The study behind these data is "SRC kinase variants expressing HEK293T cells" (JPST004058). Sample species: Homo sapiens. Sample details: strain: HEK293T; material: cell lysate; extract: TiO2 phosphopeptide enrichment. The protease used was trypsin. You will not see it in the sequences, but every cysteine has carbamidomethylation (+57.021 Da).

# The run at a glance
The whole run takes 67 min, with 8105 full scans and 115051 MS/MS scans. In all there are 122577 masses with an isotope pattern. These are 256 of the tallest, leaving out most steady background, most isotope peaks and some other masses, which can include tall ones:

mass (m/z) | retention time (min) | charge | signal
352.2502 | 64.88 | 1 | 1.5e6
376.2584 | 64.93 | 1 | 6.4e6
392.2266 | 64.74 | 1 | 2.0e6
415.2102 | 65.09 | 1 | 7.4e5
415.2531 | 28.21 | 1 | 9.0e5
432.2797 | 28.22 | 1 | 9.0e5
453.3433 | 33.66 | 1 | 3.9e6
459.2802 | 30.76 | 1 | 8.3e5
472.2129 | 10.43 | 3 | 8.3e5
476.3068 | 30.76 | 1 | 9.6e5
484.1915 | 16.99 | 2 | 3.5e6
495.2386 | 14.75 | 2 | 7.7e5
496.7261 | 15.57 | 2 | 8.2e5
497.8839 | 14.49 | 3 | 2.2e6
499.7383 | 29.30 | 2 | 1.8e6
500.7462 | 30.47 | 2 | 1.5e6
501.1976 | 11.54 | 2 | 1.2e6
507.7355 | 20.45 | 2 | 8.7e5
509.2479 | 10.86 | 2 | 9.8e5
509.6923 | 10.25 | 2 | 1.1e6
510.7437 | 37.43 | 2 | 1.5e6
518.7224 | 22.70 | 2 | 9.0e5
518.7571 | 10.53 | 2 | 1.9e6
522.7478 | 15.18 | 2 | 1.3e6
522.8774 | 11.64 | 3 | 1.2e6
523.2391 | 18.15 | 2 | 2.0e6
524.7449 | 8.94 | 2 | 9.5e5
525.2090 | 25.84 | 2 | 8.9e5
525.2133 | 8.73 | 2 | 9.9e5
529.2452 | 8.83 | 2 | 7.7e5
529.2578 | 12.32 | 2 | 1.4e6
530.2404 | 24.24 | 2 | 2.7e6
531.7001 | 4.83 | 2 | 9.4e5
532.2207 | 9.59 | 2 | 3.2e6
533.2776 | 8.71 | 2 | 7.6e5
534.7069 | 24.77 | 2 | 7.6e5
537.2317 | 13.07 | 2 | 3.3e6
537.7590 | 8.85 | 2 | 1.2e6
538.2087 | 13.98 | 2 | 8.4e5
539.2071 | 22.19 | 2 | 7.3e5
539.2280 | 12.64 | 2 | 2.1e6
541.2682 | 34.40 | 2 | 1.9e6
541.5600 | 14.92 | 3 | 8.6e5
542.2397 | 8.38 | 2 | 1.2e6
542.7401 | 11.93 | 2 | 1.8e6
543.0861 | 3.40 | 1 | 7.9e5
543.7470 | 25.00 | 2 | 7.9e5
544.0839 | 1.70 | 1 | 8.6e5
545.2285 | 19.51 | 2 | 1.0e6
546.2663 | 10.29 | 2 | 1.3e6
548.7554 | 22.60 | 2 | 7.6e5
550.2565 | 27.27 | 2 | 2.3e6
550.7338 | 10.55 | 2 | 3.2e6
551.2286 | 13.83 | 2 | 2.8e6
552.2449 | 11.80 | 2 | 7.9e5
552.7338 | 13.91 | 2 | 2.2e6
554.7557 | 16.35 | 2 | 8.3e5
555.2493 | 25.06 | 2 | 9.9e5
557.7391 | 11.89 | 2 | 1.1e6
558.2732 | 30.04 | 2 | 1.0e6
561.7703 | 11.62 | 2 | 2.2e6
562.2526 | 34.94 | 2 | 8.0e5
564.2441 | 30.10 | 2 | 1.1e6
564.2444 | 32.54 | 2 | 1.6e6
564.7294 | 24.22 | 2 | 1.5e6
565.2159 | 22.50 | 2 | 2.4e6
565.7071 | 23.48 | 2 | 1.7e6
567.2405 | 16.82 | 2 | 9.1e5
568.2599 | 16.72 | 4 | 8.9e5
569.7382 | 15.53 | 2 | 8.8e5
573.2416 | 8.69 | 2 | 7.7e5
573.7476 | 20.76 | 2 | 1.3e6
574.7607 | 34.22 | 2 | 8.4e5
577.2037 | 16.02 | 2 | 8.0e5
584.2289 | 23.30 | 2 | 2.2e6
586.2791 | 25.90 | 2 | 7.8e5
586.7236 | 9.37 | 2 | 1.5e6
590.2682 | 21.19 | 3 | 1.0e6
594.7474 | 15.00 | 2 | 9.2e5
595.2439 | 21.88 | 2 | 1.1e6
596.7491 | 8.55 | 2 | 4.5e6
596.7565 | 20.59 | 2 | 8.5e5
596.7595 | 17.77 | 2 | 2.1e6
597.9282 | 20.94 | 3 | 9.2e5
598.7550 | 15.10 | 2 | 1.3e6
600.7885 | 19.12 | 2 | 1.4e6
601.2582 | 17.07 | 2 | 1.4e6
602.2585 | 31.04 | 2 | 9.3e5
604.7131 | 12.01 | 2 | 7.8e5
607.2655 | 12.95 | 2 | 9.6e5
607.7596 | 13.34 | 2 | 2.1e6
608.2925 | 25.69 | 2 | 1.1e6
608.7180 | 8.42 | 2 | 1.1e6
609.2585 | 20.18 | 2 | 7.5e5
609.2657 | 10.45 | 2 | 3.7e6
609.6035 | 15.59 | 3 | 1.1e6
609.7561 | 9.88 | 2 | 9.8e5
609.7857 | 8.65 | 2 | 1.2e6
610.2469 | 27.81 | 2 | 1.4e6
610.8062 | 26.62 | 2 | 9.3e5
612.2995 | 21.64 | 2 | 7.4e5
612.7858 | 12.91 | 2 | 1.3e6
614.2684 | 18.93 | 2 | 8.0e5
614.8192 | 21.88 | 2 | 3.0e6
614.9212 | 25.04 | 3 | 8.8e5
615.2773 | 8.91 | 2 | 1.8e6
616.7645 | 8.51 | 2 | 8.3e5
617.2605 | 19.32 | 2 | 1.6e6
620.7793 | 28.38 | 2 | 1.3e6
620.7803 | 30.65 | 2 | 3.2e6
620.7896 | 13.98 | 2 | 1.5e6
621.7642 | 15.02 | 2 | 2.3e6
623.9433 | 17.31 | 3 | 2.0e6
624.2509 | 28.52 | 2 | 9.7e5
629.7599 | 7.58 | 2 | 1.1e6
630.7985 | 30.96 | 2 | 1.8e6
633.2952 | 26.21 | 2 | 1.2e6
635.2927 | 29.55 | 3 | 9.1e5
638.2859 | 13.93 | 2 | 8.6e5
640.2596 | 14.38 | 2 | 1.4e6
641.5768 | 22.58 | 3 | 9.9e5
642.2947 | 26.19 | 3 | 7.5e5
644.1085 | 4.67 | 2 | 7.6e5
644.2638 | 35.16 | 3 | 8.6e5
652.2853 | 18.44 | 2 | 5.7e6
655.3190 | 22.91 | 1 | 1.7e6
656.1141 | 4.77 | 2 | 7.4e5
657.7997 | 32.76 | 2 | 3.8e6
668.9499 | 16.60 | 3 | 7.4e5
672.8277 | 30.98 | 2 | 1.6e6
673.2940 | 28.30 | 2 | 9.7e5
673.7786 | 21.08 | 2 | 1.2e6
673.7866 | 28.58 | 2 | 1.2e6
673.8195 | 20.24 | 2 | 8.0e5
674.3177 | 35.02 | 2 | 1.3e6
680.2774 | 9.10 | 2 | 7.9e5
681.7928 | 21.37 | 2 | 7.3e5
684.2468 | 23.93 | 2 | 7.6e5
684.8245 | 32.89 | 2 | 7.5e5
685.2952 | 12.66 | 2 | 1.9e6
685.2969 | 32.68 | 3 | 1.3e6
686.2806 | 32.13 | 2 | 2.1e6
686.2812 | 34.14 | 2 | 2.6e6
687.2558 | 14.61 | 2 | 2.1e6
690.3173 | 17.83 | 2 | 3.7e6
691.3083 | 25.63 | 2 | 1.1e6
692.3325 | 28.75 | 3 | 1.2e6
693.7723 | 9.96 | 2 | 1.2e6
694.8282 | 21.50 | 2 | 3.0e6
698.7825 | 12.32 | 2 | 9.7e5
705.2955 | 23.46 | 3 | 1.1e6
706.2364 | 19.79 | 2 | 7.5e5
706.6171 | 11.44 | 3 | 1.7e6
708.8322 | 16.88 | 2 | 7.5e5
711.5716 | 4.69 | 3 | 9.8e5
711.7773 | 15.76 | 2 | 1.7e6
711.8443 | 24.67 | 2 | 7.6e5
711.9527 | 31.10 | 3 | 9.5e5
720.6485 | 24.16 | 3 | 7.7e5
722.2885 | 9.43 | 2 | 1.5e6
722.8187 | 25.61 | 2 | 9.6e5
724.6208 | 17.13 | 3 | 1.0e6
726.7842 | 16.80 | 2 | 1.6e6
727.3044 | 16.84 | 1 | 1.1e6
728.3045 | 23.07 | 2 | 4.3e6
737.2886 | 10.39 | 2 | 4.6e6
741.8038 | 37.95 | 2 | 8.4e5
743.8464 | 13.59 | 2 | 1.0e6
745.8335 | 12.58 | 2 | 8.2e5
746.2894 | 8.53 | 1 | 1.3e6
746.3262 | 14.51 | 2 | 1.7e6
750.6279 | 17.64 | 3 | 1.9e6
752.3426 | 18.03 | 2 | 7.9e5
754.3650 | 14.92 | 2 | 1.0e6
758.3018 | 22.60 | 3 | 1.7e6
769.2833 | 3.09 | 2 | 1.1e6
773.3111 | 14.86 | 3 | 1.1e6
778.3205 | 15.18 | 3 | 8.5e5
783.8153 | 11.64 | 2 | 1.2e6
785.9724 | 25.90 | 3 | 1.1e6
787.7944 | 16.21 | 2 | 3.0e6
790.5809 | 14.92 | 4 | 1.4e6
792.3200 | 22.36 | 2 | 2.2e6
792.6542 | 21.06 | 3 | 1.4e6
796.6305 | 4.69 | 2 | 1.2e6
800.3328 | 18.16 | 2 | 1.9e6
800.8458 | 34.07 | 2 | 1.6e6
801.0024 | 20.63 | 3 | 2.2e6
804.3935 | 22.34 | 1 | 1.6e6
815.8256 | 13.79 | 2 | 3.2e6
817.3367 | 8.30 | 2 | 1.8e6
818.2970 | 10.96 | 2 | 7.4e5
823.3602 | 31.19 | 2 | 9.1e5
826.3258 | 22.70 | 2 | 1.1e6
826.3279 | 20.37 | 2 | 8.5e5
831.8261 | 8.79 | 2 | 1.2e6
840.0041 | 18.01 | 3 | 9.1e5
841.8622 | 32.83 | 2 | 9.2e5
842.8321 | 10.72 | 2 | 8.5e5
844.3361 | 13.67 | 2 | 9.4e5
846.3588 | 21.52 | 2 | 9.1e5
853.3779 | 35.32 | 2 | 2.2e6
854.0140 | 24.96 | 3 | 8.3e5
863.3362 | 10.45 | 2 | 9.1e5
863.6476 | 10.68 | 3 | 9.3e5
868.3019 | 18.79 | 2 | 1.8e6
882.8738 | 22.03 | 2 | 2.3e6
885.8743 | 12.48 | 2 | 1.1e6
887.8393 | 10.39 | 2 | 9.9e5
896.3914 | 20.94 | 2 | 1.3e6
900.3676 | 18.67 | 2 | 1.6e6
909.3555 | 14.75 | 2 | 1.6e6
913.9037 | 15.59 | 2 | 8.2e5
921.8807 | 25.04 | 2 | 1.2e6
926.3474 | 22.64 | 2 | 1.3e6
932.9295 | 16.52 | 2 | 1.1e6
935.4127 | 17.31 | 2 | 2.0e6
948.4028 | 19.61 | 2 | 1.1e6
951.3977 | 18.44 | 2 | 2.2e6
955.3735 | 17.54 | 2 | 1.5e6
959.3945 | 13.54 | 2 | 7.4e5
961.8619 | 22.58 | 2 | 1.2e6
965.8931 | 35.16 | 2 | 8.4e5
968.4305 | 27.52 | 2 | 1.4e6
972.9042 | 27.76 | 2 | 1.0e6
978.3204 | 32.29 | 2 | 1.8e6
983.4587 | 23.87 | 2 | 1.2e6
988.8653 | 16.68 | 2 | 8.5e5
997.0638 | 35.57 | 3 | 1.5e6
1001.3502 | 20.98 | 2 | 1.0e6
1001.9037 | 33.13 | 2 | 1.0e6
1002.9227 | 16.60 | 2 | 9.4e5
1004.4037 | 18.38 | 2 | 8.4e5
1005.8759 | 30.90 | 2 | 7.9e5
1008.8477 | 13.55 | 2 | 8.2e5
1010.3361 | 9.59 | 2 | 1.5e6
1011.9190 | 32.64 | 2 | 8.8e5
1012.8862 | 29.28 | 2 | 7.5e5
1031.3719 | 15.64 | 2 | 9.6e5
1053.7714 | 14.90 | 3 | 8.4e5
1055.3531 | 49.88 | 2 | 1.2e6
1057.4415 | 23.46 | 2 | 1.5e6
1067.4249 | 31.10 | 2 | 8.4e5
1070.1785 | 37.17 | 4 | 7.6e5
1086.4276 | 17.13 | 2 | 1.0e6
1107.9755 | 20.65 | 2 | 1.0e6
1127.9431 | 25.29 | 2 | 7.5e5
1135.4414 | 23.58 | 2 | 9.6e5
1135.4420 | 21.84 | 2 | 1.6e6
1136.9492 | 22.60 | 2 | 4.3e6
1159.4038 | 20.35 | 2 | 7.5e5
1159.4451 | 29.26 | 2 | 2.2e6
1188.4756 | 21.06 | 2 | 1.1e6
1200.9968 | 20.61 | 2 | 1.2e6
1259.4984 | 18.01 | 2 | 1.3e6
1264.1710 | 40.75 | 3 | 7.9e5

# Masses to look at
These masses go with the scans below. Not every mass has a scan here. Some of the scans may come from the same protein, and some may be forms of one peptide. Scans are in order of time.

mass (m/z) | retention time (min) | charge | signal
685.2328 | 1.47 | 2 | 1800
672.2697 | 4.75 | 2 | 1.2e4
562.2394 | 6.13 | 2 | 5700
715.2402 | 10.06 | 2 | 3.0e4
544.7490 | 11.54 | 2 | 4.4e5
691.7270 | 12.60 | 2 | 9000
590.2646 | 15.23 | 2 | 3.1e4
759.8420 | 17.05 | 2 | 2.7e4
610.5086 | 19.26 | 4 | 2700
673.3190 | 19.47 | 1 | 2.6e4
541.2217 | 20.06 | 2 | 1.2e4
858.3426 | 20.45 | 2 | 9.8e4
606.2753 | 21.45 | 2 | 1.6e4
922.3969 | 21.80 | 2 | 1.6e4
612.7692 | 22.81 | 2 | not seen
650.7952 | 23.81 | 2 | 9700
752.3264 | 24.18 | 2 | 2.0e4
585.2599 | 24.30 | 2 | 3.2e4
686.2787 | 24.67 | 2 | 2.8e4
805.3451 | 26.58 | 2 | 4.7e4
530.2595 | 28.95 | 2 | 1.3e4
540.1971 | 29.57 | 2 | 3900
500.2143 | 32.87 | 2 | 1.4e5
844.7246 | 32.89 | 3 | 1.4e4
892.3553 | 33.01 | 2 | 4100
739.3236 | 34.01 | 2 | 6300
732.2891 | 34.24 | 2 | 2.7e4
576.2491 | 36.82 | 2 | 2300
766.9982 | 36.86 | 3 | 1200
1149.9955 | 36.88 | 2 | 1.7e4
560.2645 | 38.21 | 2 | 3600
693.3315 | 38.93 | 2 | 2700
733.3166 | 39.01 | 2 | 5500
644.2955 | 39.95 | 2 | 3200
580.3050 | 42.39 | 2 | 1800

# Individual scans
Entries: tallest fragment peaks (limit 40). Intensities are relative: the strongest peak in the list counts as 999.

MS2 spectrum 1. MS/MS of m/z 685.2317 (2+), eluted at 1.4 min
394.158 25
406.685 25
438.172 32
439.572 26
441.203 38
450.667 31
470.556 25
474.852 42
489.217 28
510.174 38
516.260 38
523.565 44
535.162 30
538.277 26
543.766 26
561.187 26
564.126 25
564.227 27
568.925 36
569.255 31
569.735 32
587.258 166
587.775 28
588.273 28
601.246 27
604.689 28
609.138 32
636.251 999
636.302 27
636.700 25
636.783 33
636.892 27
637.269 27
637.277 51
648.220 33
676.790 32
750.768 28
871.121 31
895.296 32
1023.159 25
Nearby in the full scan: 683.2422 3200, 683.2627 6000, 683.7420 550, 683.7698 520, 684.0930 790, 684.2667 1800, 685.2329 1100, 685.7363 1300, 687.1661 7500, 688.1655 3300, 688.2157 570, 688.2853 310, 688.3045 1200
Ion assignments: none
Best match: no confident match

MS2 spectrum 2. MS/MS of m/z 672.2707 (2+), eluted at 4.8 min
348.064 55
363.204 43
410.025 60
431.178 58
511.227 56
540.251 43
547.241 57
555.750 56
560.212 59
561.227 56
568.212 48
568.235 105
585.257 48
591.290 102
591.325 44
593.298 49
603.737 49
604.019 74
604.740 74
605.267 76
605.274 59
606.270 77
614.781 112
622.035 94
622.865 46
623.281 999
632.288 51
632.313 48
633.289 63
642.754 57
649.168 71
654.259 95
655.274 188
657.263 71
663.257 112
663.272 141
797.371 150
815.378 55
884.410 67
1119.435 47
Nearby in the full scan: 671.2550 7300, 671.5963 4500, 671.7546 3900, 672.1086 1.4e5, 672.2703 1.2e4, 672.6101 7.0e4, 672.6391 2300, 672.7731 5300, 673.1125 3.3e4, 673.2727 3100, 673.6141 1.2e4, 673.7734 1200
Ion assignments: 363.204 is y_3; 431.178 is b_4-H2O; 511.227 is y_9-H3PO4^2+; 568.235 is b_5-H2O; 591.290 is y_5; 603.737 is y_10^2+; 623.281 is prec-H3PO4^2+; 655.274 is b_6-H3PO4; 663.257 is prec-H2O^2+; 797.371 is y_7-H3PO4; 884.410 is y_8-H3PO4; 1119.435 is y_9
Best match: HSHSHS[+79.9663]PMSTR
Certainty: 50%
Other possibilities: HSHS[+79.9663]HSPMSTR [45%]
These differ only in where the modification sits.
Source protein: Transformer-2 protein homolog beta (TRA2B, P62995)

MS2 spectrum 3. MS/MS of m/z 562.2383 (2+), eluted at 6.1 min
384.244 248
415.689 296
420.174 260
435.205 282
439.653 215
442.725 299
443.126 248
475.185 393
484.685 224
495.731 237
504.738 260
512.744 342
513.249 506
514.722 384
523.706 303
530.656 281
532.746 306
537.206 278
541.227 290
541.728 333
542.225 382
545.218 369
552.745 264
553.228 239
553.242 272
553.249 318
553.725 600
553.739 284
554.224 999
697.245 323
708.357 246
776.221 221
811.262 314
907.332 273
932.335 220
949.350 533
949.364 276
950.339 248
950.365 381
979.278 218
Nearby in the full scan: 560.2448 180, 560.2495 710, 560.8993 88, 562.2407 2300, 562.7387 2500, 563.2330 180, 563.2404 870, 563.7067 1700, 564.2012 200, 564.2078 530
Ion assignments: 435.205 is y_3-H2O; 475.185 is b_6^2+; 513.249 is prec-H3PO4^2+; 553.228 is prec-H2O^2+; 553.725 is prec-NH3^2+; 811.262 is y_5; 932.335 is b_6-NH3; 949.350 is b_6; 950.339 is y_6-NH3
Best match: RRDY[+79.9663]YDR
Certainty: 65%
Other possibilities: RRDYY[+79.9663]DR [20%]
These differ only in where the modification sits.
Source protein: Transformer-2 protein homolog beta (TRA2B, P62995)

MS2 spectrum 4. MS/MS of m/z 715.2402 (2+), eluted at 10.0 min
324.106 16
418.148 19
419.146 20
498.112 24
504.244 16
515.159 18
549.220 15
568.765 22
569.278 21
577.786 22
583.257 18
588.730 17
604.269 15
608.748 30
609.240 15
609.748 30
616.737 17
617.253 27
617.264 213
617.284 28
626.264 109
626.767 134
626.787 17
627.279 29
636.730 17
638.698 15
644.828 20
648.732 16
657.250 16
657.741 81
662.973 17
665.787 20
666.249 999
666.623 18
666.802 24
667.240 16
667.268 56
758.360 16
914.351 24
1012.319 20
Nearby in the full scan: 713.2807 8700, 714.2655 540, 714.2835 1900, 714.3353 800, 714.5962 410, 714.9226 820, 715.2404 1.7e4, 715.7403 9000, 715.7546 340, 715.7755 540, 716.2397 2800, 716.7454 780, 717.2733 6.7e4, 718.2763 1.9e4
Ion assignments: none
Best match: unidentified

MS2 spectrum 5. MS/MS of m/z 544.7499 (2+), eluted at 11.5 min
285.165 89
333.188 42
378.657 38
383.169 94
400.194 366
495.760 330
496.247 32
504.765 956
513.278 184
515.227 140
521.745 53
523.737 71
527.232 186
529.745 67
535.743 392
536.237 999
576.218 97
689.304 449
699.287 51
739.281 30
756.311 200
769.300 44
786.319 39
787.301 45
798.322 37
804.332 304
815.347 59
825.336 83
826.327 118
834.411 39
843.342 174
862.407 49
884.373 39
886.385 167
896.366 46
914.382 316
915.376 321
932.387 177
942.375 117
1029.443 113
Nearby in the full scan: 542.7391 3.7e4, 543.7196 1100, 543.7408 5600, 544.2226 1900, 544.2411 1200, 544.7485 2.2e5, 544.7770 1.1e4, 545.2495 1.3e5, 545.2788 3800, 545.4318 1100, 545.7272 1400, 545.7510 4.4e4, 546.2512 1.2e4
Ion assignments: 285.165 is b_2; 333.188 is y_3; 378.657 is b_5^2+; 383.169 is b_3-NH3; 400.194 is b_3; 495.760 is prec-H3PO4^2+; 496.247 is b_4-NH3; 513.278 is b_4; 535.743 is prec-H2O^2+; 536.237 is prec-NH3^2+; 576.218 is y_4; 689.304 is y_5; 739.281 is b_5-NH3; 756.311 is b_5; 786.319 is y_6-H2O; 787.301 is y_6-NH3; 804.332 is y_6; 815.347 is a_6; 825.336 is b_6-H2O; 843.342 is b_6; 886.385 is a_7; 896.366 is b_7-H2O; 914.382 is b_7; 915.376 is y_7-NH3; 932.387 is y_7
Best match: RQDLY[+79.9663]SAR
Certainty: 99%
Source protein: U4/U6.U5 tri-snRNP-associated protein 1 (SART1, O43290)

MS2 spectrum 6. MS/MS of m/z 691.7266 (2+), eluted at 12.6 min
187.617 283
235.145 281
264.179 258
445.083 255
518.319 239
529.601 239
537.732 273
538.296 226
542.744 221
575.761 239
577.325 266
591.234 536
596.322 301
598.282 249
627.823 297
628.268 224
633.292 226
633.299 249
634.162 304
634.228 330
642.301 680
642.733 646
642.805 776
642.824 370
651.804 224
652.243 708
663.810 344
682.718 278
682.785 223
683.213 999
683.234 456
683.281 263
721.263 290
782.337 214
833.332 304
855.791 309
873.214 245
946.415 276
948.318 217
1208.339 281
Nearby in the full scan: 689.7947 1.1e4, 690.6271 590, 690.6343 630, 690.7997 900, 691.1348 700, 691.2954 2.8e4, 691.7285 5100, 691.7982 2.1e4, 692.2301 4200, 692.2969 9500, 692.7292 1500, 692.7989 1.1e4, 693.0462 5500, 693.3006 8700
Ion assignments: 642.733 is prec-H3PO4^2+; 682.718 is prec-H2O^2+; 683.213 is prec-NH3^2+; 873.214 is b_5; 1208.339 is b_8
Best match: DY[+79.9663]Y[+79.9663]DRGYDR
Certainty: 50%
Other possibilities: DY[+79.9663]YDRGY[+79.9663]DR [20%]; DYY[+79.9663]DRGY[+79.9663]DR [15%]
These differ only in where the modification sits.
Source protein: Transformer-2 protein homolog beta (TRA2B, P62995)

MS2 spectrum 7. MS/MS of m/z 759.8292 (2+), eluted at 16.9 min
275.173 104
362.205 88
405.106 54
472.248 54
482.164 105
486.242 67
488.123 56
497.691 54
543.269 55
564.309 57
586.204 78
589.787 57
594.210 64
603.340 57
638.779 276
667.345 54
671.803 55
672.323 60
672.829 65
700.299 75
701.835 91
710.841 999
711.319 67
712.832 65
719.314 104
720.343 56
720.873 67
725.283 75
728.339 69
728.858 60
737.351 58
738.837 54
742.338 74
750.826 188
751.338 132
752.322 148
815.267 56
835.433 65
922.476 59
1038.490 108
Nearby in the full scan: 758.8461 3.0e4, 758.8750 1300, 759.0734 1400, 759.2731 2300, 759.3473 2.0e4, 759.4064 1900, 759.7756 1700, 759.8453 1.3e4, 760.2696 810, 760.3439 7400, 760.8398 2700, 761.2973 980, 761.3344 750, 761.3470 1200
Ion assignments: 275.173 is y_2; 362.205 is y_3; 472.248 is y_4-H2O; 482.164 is b_4; 603.340 is y_5; 710.841 is prec-H3PO4^2+; 750.826 is prec-H2O^2+; 815.267 is b_7; 835.433 is y_7; 922.476 is y_8
Best match: KGT[+79.9663]DDSMTLQSQK
Certainty: 85%
Other possibilities: KGTDDS[+79.9663]MTLQSQK [10%]
These differ only in where the modification sits.
Source protein: Histone deacetylase complex subunit SAP18 (SAP18, O00422)

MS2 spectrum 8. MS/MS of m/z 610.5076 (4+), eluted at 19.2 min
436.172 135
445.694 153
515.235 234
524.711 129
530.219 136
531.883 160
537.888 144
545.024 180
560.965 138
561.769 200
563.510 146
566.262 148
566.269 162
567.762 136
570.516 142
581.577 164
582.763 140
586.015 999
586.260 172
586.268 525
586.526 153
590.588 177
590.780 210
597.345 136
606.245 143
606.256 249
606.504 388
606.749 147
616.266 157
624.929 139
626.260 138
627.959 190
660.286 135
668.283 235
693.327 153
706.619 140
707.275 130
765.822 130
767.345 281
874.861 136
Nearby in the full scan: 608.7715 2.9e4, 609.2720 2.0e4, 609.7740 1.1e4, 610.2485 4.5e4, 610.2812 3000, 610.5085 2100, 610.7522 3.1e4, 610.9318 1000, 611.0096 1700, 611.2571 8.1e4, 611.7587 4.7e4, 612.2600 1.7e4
Ion assignments: 436.172 is b_6^2+; 586.015 is prec-H3PO4^4+; 586.260 is prec-H3PO4^4+ 13C; 586.268 is prec-H3PO4^4+ 13C; 606.256 is prec-NH3^4+; 606.504 is prec-NH3^4+ 13C; 606.749 is prec-NH3^4+ 13C2; 668.283 is b_14^3+; 693.327 is y_5; 706.619 is b_15^3+
Best match: RRS[+79.9663]DEFRPQNY[+79.9663]HQQDFR
Certainty: 90%
Source protein: Chromodomain-helicase-DNA-binding protein 2 (CHD2, O14647)

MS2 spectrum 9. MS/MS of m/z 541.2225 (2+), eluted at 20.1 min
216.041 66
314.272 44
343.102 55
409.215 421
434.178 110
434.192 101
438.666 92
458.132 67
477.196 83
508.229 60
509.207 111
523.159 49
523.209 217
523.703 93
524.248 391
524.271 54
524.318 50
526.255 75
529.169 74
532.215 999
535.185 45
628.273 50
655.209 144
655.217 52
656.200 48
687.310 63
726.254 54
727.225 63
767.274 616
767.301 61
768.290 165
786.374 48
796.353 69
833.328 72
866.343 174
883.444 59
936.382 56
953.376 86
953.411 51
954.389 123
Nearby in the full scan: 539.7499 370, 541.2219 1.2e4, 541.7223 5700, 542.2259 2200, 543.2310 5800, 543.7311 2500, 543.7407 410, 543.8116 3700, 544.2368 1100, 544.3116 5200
Ion assignments: 216.041 is Y(ph) immonium; 343.102 is internal-VY[+79.9663]; 409.215 is y_3; 458.132 is internal-VY[+79.9663]D; 477.196 is y_7^2+; 524.248 is y_4; 529.169 is internal-VY[+79.9663]DA; 532.215 is prec-H2O^2+; 655.209 is b_5-H2O; 656.200 is b_5-NH3; 726.254 is b_6-H2O; 727.225 is b_6-NH3; 767.274 is y_5; 866.343 is y_6; 953.376 is y_7
Best match: QSVY[+79.9663]DAYR
Certainty: 99%
Source protein: DNA-binding protein RFX5 (RFX5, P48382)

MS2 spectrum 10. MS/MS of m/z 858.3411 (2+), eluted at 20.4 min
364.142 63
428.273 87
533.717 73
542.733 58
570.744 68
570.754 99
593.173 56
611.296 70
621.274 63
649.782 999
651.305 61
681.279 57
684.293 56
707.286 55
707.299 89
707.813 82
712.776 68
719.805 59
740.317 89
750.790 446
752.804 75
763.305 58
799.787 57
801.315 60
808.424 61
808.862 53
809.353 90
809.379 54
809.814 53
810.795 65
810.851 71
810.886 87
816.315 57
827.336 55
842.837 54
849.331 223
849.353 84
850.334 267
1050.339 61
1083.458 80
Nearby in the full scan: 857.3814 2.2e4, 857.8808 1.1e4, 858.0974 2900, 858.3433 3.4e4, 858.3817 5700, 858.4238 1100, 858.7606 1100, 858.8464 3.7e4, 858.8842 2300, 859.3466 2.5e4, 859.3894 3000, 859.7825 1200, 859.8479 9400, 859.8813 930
Ion assignments: 750.790 is y_12^2+; 809.353 is prec-H3PO4^2+; 849.331 is prec-H2O^2+
Best match: TNPYSY[+79.9663]AM[+15.9949]STEEAR
Certainty: 20%
Other possibilities: TNPY[+79.9663]SYAM[+15.9949]STEEAR [20%]; TNPYSYAM[+15.9949]S[+79.9663]TEEAR [10%]; TNPYS[+79.9663]YAM[+15.9949]STEEAR [5%]
These differ only in where the modification sits.
Source protein: Baculoviral IAP repeat-containing protein 2 (BIRC2, Q13490), if the peptide is right

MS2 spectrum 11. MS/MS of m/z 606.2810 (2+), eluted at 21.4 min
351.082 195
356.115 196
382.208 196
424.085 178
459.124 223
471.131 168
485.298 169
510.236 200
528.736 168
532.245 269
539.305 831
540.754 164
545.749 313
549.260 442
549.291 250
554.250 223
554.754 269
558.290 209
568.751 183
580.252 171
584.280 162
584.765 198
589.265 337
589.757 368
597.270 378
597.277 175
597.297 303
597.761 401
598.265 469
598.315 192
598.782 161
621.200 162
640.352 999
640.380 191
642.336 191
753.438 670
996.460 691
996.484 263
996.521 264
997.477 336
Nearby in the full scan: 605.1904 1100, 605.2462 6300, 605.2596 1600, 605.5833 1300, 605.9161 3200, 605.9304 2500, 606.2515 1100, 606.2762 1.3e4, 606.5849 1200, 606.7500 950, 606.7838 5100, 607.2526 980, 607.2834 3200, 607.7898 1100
Ion assignments: 459.124 is b_3; 539.305 is y_4; 549.260 is y_8^2+; 597.277 is prec-H2O^2+; 640.352 is y_5; 753.438 is y_6; 996.460 is y_7
Best match: NTY[+79.9663]LTNHLR
Certainty: 99%
Source protein: Zinc finger protein 697 (ZNF697, Q5TEC3)

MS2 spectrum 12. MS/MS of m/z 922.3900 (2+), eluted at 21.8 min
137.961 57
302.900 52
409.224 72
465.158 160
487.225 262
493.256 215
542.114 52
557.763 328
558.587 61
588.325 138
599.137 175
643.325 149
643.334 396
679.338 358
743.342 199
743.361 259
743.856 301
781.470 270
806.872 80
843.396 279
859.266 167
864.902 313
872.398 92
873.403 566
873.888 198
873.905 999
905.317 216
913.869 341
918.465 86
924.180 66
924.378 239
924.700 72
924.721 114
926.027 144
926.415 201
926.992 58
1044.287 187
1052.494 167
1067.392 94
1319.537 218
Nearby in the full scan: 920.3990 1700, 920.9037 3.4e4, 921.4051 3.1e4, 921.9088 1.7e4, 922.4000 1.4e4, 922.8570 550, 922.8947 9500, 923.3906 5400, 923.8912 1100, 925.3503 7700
Ion assignments: 409.224 is y_3; 493.256 is y_8^2+; 557.763 is y_9^2+; 599.137 is b_4-H2O; 643.334 is y_5; 743.361 is y_12^2+; 743.856 is y_12^2+ 13C; 859.266 is b_6; 873.403 is prec-H3PO4^2+; 873.905 is prec-H3PO4^2+ 13C; 913.869 is prec-NH3^2+
Best match: Y[+79.9663]DEELEGERPHSFR
Certainty: 90%
Source protein: U4/U6.U5 tri-snRNP-associated protein 1 (SART1, O43290)

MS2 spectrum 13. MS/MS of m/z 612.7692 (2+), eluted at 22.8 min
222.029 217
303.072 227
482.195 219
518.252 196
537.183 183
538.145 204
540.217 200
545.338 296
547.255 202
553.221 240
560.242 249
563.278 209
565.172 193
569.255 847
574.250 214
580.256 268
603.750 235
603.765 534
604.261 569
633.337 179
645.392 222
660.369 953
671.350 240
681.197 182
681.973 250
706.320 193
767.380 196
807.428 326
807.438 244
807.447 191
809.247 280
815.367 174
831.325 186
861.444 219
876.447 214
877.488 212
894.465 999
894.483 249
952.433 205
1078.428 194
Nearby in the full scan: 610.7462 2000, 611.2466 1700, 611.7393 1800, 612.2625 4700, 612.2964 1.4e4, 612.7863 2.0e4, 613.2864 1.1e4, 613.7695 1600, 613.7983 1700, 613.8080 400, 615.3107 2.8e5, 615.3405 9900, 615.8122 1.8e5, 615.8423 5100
Ion assignments: 303.072 is a_2; 545.338 is y_4; 560.242 is y_8-H2O^2+; 565.172 is b_4; 569.255 is y_8^2+; 603.765 is prec-H2O^2+; 604.261 is prec-NH3^2+; 660.369 is y_5; 807.438 is y_6; 809.247 is b_6; 894.465 is y_7; 1078.428 is b_8
Best match: SY[+79.9663]SFDEIRK
Certainty: 95%
Source protein: Nicotinamide phosphoribosyltransferase (NAMPT, P43490)

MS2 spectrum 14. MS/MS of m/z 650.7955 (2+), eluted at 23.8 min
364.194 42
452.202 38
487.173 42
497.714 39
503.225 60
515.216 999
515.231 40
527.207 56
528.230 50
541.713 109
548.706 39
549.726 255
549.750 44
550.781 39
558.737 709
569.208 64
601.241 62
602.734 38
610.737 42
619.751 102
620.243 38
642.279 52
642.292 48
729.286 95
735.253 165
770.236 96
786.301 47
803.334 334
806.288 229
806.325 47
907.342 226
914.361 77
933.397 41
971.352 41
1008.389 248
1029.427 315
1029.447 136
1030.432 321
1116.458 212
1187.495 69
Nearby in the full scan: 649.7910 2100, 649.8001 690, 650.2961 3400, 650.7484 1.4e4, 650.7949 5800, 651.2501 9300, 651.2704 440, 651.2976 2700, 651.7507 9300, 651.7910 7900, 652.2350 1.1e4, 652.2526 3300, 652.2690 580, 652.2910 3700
Ion assignments: 503.225 is y_3; 515.216 is y_8^2+; 527.207 is internal-PEGQD; 549.726 is y_9-H2O^2+; 558.737 is y_9^2+; 642.279 is prec-NH3^2+; 729.286 is y_5-NH3; 770.236 is internal-PEGQDY[+79.9663]; 786.301 is y_6-NH3; 803.334 is y_6; 914.361 is y_7-H2O; 1029.427 is y_8; 1030.432 is y_8 13C; 1116.458 is y_9; 1187.495 is y_10
Best match: IASPEGQDY[+79.9663]LK
Certainty: 99%
Source protein: RNA-splicing ligase RtcB homolog (RTCB, Q9Y3I0)

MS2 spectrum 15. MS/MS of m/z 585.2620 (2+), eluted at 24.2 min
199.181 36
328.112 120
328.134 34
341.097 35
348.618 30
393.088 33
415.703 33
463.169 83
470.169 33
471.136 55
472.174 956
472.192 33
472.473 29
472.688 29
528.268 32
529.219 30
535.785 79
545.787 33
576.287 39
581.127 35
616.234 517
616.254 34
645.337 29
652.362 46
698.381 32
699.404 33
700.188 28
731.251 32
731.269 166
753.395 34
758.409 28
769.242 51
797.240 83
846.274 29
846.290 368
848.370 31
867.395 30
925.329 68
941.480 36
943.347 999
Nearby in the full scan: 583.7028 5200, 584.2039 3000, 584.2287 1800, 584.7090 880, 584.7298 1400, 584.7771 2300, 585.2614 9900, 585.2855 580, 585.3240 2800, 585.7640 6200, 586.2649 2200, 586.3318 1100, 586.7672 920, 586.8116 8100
Ion assignments: 199.181 is a_2; 328.112 is internal-PDD; 463.169 is y_7-H2O^2+; 472.174 is y_7^2+; 616.234 is y_4; 731.269 is y_5; 797.240 is internal-PDDPY[+79.9663]E; 846.290 is y_6; 925.329 is y_7-H2O; 943.347 is y_7
Best match: LLPDDPY[+79.9663]EK
Certainty: 99%
Source protein: Glutathione S-transferase omega-1 (GSTO1, P78417)

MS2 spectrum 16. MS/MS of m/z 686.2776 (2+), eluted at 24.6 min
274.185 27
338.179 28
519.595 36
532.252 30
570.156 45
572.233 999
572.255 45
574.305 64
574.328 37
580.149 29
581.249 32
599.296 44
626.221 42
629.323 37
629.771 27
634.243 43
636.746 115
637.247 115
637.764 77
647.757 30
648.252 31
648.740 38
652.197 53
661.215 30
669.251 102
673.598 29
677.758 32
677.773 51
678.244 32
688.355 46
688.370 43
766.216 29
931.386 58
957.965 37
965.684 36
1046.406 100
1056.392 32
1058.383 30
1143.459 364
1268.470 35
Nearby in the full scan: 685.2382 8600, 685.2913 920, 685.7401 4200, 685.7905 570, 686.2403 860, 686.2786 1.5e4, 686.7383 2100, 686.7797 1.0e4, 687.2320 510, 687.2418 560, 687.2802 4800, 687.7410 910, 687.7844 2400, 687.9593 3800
Ion assignments: 274.185 is y_2; 570.156 is internal-NPDY[+79.9663]; 572.233 is y_8^2+; 574.305 is y_4; 677.758 is prec-NH3^2+; 688.355 is y_5; 931.386 is y_6; 1046.406 is y_7; 1143.459 is y_8
Best match: NNPDY[+79.9663]NWNVR
Certainty: 99%
Source protein: Chromodomain-helicase-DNA-binding protein 2 (CHD2, O14647)

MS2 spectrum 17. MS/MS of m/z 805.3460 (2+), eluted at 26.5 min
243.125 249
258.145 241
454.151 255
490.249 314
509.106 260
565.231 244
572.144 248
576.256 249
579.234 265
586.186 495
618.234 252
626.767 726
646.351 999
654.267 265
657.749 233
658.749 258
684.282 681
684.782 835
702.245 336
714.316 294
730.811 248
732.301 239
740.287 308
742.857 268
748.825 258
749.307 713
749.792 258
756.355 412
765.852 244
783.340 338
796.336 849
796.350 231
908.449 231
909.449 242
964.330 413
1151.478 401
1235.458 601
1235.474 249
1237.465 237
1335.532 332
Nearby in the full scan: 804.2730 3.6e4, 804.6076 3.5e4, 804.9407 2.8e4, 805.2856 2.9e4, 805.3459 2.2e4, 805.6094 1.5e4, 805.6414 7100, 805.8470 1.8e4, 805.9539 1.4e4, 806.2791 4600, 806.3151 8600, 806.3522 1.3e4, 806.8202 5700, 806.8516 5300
Ion assignments: 258.145 is y_2-H2O; 490.249 is y_4; 618.234 is b_9^2+; 626.767 is y_9^2+; 646.351 is y_5; 684.282 is y_10^2+; 684.782 is y_10^2+ 13C; 702.245 is b_5; 732.301 is b_11^2+; 740.287 is y_11-NH3^2+; 756.355 is prec-H3PO4^2+; 796.336 is prec-H2O^2+; 908.449 is y_7; 909.449 is y_7 13C; 964.330 is b_7; 1151.478 is y_8; 1235.458 is b_9
Best match: LEDTY[+79.9663]FDRDVEK
Certainty: 99%
Source protein: Hydroxymethylglutaryl-CoA synthase, cytoplasmic (HMGCS1, Q01581)

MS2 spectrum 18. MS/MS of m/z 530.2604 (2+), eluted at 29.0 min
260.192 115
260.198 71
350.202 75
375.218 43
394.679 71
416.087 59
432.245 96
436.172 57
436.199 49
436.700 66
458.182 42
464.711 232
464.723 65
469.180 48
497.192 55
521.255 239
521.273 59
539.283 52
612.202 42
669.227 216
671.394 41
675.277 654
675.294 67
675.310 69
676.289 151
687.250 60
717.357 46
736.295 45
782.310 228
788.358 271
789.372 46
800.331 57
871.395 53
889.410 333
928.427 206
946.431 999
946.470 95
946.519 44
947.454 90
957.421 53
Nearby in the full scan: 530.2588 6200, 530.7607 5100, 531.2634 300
Ion assignments: 260.198 is y_2; 375.218 is y_3; 394.679 is y_6^2+; 416.087 is internal-Y[+79.9663]GD; 432.245 is y_4; 436.199 is y_7-H2O^2+; 436.700 is y_7-NH3^2+; 464.711 is y_8-H2O^2+; 521.255 is prec-H2O^2+; 675.277 is y_5; 782.310 is b_7-H2O; 788.358 is y_6; 800.331 is b_7; 871.395 is y_7-H2O; 889.410 is y_7; 928.427 is y_8-H2O; 946.431 is y_8
Best match: IGTIY[+79.9663]GDLK
Certainty: 99%
Source protein: Alanine--tRNA ligase, cytoplasmic (AARS1, P49588)

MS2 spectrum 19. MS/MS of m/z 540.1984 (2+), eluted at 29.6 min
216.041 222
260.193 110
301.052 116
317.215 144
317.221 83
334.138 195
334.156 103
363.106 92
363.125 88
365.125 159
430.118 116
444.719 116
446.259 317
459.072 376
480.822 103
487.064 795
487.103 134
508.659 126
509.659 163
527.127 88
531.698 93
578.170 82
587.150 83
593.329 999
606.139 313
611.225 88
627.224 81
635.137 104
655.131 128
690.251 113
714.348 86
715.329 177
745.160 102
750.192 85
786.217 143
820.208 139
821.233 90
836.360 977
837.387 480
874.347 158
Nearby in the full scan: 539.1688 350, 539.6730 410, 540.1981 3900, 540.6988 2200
Ion assignments: 216.041 is a_1; 260.193 is y_2; 317.215 is y_3; 334.138 is internal-FEG; 446.259 is y_4; 459.072 is a_2; 487.064 is b_2; 593.329 is y_5; 606.139 is a_3; 745.160 is b_4-H2O; 820.208 is b_5; 836.360 is y_6
Best match: Y[+79.9663]Y[+79.9663]FEGIK
Certainty: 99%
Source protein: Activator of 90 kDa heat shock protein ATPase homolog 1 (AHSA1, O95433)

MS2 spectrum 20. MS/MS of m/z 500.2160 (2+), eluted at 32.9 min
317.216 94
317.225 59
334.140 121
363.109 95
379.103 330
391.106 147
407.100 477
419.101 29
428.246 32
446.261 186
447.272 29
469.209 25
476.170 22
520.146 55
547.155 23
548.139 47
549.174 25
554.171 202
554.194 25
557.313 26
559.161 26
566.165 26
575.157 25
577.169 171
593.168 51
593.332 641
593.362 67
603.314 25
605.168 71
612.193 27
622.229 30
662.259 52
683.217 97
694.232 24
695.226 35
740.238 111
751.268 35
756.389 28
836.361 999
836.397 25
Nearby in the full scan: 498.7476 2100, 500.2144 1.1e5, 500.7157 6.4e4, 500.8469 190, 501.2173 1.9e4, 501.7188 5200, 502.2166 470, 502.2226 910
Against scan 19, the neutral mass is about 79.96 Da lighter. Recurring here: scan 19's y_3, y_4, y_5 and y_6. Shifted by that mass: scan 19's b_2 to 407.100, b_5 to 740.238.
Ion assignments: 317.216 is y_3; 334.140 is internal-FEG; 363.109 is internal-Y[+79.9663]F-CO; 379.103 is a_2; 391.106 is internal-Y[+79.9663]F; 407.100 is b_2; 428.246 is y_4-H2O; 446.261 is y_4; 520.146 is internal-Y[+79.9663]FE; 554.171 is b_3; 577.169 is internal-Y[+79.9663]FEG; 593.332 is y_5; 683.217 is b_4; 740.238 is b_5; 836.361 is y_6
Best match: YY[+79.9663]FEGIK
Certainty: 60%
Other possibilities: Y[+79.9663]YFEGIK [35%]
These differ only in where the modification sits.
Source protein: Activator of 90 kDa heat shock protein ATPase homolog 1 (AHSA1, O95433)

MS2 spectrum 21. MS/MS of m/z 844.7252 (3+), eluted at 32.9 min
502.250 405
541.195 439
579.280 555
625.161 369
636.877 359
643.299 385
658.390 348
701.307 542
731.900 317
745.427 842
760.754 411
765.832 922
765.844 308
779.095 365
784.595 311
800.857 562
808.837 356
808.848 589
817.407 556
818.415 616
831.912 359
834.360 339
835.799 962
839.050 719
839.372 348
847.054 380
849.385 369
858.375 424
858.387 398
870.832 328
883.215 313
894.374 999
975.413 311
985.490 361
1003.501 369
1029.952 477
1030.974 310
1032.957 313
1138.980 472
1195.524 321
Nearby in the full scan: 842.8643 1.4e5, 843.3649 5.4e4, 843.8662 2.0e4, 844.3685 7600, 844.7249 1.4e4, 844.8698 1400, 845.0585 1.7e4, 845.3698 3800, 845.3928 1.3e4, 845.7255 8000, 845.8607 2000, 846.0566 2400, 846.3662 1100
Ion assignments: 502.250 is y_9^2+; 643.299 is b_10^2+; 745.427 is b_6; 808.848 is b_13^2+; 817.407 is y_7; 839.050 is prec-NH3^3+; 849.385 is b_14-H2O^2+; 858.387 is b_14^2+; 894.374 is y_15^2+; 985.490 is y_9-H2O; 1003.501 is y_9; 1029.952 is b_17^2+
Best match: KKPDYLPY[+79.9663]AEDESVDDLAQQK
Certainty: 80%
Source protein: U4/U6.U5 tri-snRNP-associated protein 1 (SART1, O43290), if the peptide is right

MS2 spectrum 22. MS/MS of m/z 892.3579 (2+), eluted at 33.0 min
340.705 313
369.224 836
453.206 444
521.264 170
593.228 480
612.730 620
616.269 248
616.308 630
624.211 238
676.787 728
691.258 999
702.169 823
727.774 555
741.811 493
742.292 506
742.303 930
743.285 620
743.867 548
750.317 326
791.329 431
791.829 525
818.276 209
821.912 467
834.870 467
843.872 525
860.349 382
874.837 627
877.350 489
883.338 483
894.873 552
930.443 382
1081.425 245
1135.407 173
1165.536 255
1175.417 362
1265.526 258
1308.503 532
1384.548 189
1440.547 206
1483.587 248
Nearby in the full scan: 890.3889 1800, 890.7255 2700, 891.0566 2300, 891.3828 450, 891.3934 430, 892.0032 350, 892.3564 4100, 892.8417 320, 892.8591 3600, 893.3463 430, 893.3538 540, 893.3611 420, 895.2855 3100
Ion assignments: none
Best match: unassigned

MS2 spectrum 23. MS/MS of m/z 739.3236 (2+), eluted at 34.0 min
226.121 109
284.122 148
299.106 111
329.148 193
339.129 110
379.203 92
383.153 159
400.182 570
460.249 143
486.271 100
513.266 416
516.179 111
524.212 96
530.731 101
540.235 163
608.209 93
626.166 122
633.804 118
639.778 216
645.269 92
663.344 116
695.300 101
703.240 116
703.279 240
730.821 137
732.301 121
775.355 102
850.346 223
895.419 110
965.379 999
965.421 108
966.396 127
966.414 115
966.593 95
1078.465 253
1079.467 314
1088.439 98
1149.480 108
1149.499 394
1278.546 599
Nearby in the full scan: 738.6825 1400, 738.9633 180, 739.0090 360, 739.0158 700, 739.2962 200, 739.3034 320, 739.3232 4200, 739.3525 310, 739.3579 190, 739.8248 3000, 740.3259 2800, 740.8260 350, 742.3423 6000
Ion assignments: 329.148 is b_3; 383.153 is b_4-NH3; 400.182 is b_4; 460.249 is y_4; 513.266 is b_5; 530.731 is y_8-H2O^2+; 639.778 is y_10^2+; 695.300 is y_11-NH3^2+; 703.279 is y_5; 730.821 is prec-NH3^2+; 775.355 is b_7; 850.346 is y_6; 965.379 is y_7; 1078.465 is y_8; 1079.467 is y_8 13C; 1149.499 is y_9; 1278.546 is y_10
Best match: AQEALDFY[+79.9663]GEVR
Certainty: 99%
Source protein: Phosphatidylinositol 3,4,5-trisphosphate 3-phosphatase and dual-specificity protein phosphatase PTEN (PTEN, P60484)

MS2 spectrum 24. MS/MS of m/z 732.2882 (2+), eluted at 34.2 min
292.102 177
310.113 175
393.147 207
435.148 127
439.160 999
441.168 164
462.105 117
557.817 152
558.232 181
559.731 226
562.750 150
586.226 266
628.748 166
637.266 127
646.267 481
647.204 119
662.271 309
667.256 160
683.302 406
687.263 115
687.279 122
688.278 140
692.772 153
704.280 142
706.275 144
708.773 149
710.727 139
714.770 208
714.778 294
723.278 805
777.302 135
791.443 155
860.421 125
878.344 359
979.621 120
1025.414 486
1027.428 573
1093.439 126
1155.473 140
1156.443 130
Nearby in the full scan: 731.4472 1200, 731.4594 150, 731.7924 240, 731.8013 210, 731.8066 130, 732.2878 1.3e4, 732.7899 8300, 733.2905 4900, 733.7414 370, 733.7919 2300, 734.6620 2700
Ion assignments: 292.102 is b_3-H2O; 310.113 is b_3; 439.160 is b_4; 558.232 is a_5; 586.226 is b_5; 637.266 is y_9-H2O^2+; 646.267 is y_9^2+; 662.271 is y_4; 683.302 is prec-H3PO4^2+; 687.279 is b_6; 723.278 is prec-H2O^2+; 777.302 is y_5; 878.344 is y_6; 1025.414 is y_7
Best match: GDHEFTDY[+79.9663]MIR
Certainty: 99%
Source protein: Cap-specific mRNA (nucleoside-2'-O-)-methyltransferase 1 (CMTR1, Q8N1G2)

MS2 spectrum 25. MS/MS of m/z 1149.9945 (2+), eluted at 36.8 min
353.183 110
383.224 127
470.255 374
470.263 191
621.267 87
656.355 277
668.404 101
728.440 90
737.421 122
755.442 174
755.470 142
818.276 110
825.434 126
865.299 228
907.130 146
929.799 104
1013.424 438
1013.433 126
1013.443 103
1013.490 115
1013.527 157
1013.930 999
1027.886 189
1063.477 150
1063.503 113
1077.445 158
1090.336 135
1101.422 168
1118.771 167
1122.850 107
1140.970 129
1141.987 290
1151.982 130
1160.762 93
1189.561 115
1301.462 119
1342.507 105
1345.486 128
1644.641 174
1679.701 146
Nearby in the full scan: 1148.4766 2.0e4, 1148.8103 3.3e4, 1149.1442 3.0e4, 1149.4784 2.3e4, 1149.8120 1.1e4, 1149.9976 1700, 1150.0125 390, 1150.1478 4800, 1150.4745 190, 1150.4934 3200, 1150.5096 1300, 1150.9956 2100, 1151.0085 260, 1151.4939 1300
Ion assignments: 353.183 is b_4-H2O; 470.263 is b_5; 621.267 is y_5; 737.421 is b_8-H2O; 1013.433 is y_17^2+; 1342.507 is y_10
Best match: SSVPVSVVSDSYDIY[+79.9663]NACEK
Certainty: 40%
Other possibilities: SSVPVSVVSDSY[+79.9663]DIYNACEK [35%]; SSVPVSVVSDS[+79.9663]YDIYNACEK [15%]
These differ only in where the modification sits.
Source protein: Nicotinamide phosphoribosyltransferase (NAMPT, P43490)

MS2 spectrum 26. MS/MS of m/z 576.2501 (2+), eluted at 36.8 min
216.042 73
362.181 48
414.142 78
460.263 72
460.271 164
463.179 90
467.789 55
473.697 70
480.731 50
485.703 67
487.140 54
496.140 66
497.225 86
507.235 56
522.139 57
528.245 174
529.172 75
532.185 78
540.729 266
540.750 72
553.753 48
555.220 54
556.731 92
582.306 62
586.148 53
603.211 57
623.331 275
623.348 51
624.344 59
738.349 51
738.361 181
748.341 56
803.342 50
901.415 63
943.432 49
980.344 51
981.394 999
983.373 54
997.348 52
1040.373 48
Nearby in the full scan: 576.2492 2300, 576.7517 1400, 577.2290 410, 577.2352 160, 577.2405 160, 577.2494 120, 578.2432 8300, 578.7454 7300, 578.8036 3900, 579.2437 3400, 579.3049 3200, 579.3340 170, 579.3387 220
Ion assignments: 216.042 is Y(ph) immonium; 414.142 is b_3; 460.263 is y_3; 529.172 is b_4; 540.729 is y_7^2+; 623.331 is y_4; 738.361 is y_5; 981.394 is y_6
Best match: AVY[+79.9663]DYWVR
Certainty: 99%
Source protein: Enhancer of polycomb homolog 2 (EPC2, Q52LR7)

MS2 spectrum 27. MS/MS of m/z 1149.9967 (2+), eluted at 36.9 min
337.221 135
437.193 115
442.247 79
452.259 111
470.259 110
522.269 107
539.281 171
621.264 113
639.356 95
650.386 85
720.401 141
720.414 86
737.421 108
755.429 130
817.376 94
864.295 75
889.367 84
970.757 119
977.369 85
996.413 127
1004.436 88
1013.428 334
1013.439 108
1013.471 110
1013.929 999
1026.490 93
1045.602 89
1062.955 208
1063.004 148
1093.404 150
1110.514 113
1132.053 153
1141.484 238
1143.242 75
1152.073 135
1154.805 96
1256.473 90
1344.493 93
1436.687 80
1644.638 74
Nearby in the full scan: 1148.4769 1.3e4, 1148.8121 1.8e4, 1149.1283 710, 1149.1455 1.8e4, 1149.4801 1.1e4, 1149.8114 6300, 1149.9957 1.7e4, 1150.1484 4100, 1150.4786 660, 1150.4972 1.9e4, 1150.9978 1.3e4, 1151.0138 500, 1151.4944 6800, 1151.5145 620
Ion assignments: 470.259 is b_5; 539.281 is b_6-H2O; 621.264 is y_5; 737.421 is b_8-H2O; 755.429 is b_8; 864.295 is y_6; 977.369 is y_7; 1013.428 is y_17^2+; 1062.955 is y_18^2+; 1141.484 is prec-NH3^2+
Best match: SSVPVSVVSDSYDIY[+79.9663]NACEK
Certainty: 90%
Source protein: Nicotinamide phosphoribosyltransferase (NAMPT, P43490)

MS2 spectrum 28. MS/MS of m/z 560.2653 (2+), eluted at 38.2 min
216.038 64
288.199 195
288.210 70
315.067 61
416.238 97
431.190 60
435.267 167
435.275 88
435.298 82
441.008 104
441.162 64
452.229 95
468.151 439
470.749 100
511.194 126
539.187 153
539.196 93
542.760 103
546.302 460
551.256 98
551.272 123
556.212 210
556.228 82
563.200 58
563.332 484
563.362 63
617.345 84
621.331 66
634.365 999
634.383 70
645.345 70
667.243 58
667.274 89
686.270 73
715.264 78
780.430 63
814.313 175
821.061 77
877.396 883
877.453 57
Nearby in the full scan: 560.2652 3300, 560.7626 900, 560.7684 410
Ion assignments: 288.199 is y_2; 435.275 is y_3; 468.151 is b_3-H2O; 539.187 is b_4-H2O; 546.302 is y_4-NH3; 551.256 is prec-H2O^2+; 556.212 is internal-LY[+79.9663]AQ; 563.332 is y_4; 617.345 is y_5-NH3; 634.365 is y_5; 667.243 is b_5-H2O; 814.313 is b_6-H2O; 877.396 is y_6
Best match: ELY[+79.9663]AQFLR
Certainty: 99%
Source protein: TBC1 domain family member 13 (TBC1D13, Q9NVG8)

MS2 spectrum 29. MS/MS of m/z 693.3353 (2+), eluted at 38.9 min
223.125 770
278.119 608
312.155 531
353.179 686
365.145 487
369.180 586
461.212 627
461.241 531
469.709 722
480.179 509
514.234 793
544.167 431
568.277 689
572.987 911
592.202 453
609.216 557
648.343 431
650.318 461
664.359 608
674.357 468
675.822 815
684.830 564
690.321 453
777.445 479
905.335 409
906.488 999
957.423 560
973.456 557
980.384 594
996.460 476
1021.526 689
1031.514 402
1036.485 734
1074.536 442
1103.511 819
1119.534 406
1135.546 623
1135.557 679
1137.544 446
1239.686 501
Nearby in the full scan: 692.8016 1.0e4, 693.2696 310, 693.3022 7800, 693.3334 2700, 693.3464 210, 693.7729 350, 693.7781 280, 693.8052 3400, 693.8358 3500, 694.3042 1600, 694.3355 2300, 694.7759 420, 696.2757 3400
Ion assignments: 365.145 is b_3; 480.179 is b_4; 568.277 is y_9^2+; 609.216 is b_5; 664.359 is y_5; 684.830 is prec-NH3^2+; 777.445 is y_6; 906.488 is y_7; 980.384 is b_8-NH3; 1021.526 is y_8; 1135.557 is y_9
Best match: SYNDELQFLEK
Certainty: 99%
Source protein: RNA-splicing ligase RtcB homolog (RTCB, Q9Y3I0)

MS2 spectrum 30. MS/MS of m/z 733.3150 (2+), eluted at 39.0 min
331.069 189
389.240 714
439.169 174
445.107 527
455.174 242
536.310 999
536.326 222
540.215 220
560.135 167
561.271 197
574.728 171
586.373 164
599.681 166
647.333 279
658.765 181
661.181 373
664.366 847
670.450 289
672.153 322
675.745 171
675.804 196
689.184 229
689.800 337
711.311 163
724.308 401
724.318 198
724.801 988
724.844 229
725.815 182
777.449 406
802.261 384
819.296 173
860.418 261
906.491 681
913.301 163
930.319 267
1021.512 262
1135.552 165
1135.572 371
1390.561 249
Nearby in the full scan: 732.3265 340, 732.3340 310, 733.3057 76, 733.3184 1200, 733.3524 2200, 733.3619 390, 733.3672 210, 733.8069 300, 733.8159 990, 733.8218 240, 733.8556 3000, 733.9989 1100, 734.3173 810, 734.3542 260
Compared with scan 29, this peptide measures about 79.96 Da heavier. Recurring here: that scan's y_5, y_6, y_7, y_8 and y_9. Moved by the same mass: scan 29's b_3 to 445.107, b_4 to 560.135, b_5 to 689.184.
Ion assignments: 331.069 is b_2; 389.240 is y_3; 445.107 is b_3; 536.310 is y_4; 560.135 is b_4; 647.333 is y_5-NH3; 661.181 is a_5; 664.366 is y_5; 672.153 is b_5-NH3; 689.184 is b_5; 689.800 is y_10^2+; 724.308 is prec-H2O^2+; 724.801 is prec-NH3^2+; 777.449 is y_6; 802.261 is b_6; 906.491 is y_7; 913.301 is b_7-NH3; 930.319 is b_7; 1021.512 is y_8; 1135.572 is y_9
Best match: SY[+79.9663]NDELQFLEK
Certainty: 99%
Source protein: RNA-splicing ligase RtcB homolog (RTCB, Q9Y3I0)

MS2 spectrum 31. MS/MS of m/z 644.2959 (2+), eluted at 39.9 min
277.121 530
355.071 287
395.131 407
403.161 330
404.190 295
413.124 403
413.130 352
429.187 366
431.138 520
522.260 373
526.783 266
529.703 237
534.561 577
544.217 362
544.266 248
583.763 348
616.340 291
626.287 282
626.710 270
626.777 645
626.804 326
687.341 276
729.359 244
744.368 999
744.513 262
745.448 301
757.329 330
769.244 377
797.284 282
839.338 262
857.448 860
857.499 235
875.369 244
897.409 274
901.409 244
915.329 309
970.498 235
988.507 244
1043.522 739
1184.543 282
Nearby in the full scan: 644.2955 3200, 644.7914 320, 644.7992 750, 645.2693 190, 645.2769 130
Ion assignments: 413.130 is b_4-H2O; 431.138 is b_4; 522.260 is y_8^2+; 544.217 is b_5; 744.368 is y_5; 857.448 is y_6; 915.329 is b_7; 1043.522 is y_8
Best match: DEGEIQY[+79.9663]LIK
Certainty: 90%
Source protein: Chromodomain-helicase-DNA-binding protein 2 (CHD2, O14647)

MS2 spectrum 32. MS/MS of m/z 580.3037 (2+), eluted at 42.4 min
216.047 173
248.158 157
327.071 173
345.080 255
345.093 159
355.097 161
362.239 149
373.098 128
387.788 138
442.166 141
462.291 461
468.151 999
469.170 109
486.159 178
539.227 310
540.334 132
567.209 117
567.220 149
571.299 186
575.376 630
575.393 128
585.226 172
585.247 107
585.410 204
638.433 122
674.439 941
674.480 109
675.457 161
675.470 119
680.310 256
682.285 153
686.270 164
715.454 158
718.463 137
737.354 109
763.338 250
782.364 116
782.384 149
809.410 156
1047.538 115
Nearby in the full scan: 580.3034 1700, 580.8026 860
Ion assignments: 248.158 is y_2; 345.080 is a_2; 462.291 is y_4; 468.151 is b_3-H2O; 486.159 is b_3; 567.220 is b_4-H2O; 571.299 is prec-H2O^2+; 575.376 is y_5; 585.226 is b_4; 674.439 is y_6
Best match: EY[+79.9663]LVLTLTK
Certainty: 99%
Source protein: Phosphatidylinositol 3,4,5-trisphosphate 3-phosphatase and dual-specificity protein phosphatase PTEN (PTEN, P60484)

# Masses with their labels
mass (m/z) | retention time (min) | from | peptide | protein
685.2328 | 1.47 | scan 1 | unknown | -
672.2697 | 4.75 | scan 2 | HSHSHS[+79.9663]PMSTR (site uncertain) | TRA2B
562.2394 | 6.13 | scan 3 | RRDY[+79.9663]YDR (site uncertain) | TRA2B
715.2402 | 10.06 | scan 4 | unknown | -
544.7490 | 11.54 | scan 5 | RQDLY[+79.9663]SAR | SART1
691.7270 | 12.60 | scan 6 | DY[+79.9663]Y[+79.9663]DRGYDR (site uncertain) | TRA2B
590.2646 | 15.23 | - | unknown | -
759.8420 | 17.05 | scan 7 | KGT[+79.9663]DDSMTLQSQK (site uncertain) | SAP18
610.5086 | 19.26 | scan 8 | RRS[+79.9663]DEFRPQNY[+79.9663]HQQDFR | CHD2
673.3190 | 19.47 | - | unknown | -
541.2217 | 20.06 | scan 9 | QSVY[+79.9663]DAYR | RFX5
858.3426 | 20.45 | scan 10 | TNPYSY[+79.9663]AM[+15.9949]STEEAR (only a guess) | BIRC2, if the peptide is right
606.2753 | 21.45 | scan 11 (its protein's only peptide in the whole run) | NTY[+79.9663]LTNHLR | ZNF697 (rests on one peptide)
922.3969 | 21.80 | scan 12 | Y[+79.9663]DEELEGERPHSFR | SART1
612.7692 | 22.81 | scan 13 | SY[+79.9663]SFDEIRK | NAMPT
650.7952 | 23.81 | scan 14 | IASPEGQDY[+79.9663]LK | RTCB
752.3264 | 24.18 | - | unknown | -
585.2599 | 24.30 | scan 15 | LLPDDPY[+79.9663]EK | GSTO1
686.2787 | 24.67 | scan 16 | NNPDY[+79.9663]NWNVR | CHD2
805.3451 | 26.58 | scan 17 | LEDTY[+79.9663]FDRDVEK | HMGCS1
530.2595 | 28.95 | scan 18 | IGTIY[+79.9663]GDLK | AARS1
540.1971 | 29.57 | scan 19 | Y[+79.9663]Y[+79.9663]FEGIK | AHSA1
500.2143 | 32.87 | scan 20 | YY[+79.9663]FEGIK (site uncertain) | AHSA1
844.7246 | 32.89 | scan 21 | KKPDYLPY[+79.9663]AEDESVDDLAQQK (uncertain) | SART1, if the peptide is right
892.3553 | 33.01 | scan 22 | unknown | -
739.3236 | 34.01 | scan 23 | AQEALDFY[+79.9663]GEVR | PTEN
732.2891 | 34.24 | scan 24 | GDHEFTDY[+79.9663]MIR | CMTR1
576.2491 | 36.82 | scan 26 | AVY[+79.9663]DYWVR | EPC2
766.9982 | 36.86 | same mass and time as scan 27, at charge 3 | SSVPVSVVSDSYDIY[+79.9663]NACEK | NAMPT
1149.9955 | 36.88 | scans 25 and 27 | SSVPVSVVSDSYDIY[+79.9663]NACEK | NAMPT
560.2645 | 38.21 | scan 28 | ELY[+79.9663]AQFLR | TBC1D13
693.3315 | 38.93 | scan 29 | SYNDELQFLEK | RTCB
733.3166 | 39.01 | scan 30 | SY[+79.9663]NDELQFLEK | RTCB
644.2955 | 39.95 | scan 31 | DEGEIQY[+79.9663]LIK | CHD2
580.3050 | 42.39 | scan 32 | EY[+79.9663]LVLTLTK | PTEN

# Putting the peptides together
- Scans 2, 3 and 6: 3 peptides of Transformer-2 protein homolog beta (TRA2B, P62995). These scans cover residues 94-104 and 218-228 of its 288 residues.
- Scans 5 and 12: 2 peptides of U4/U6.U5 tri-snRNP-associated protein 1 (SART1, O43290). These scans cover residues 245-252 and 337-350 of its 800 residues. Scan 21 may belong here too.
- Scans 8, 16 and 31: 3 peptides of Chromodomain-helicase-DNA-binding protein 2 (CHD2, O14647). These scans cover residues 301-310, 1726-1742 and 1817-1826 of its 1828 residues.
- Scans 13, 25 and 27: 2 peptides of Nicotinamide phosphoribosyltransferase (NAMPT, P43490). These scans cover residues 270-289 and 470-478 of its 491 residues.
- Scans 14, 29 and 30: 2 peptides of RNA-splicing ligase RtcB homolog (RTCB, Q9Y3I0). These scans cover residues 4-14 and 298-308 of its 505 residues.
- Scans 23 and 32: 2 peptides of Phosphatidylinositol 3,4,5-trisphosphate 3-phosphatase and dual-specificity protein phosphatase PTEN (PTEN, P60484). These scans cover residues 148-159 and 314-322 of its 403 residues.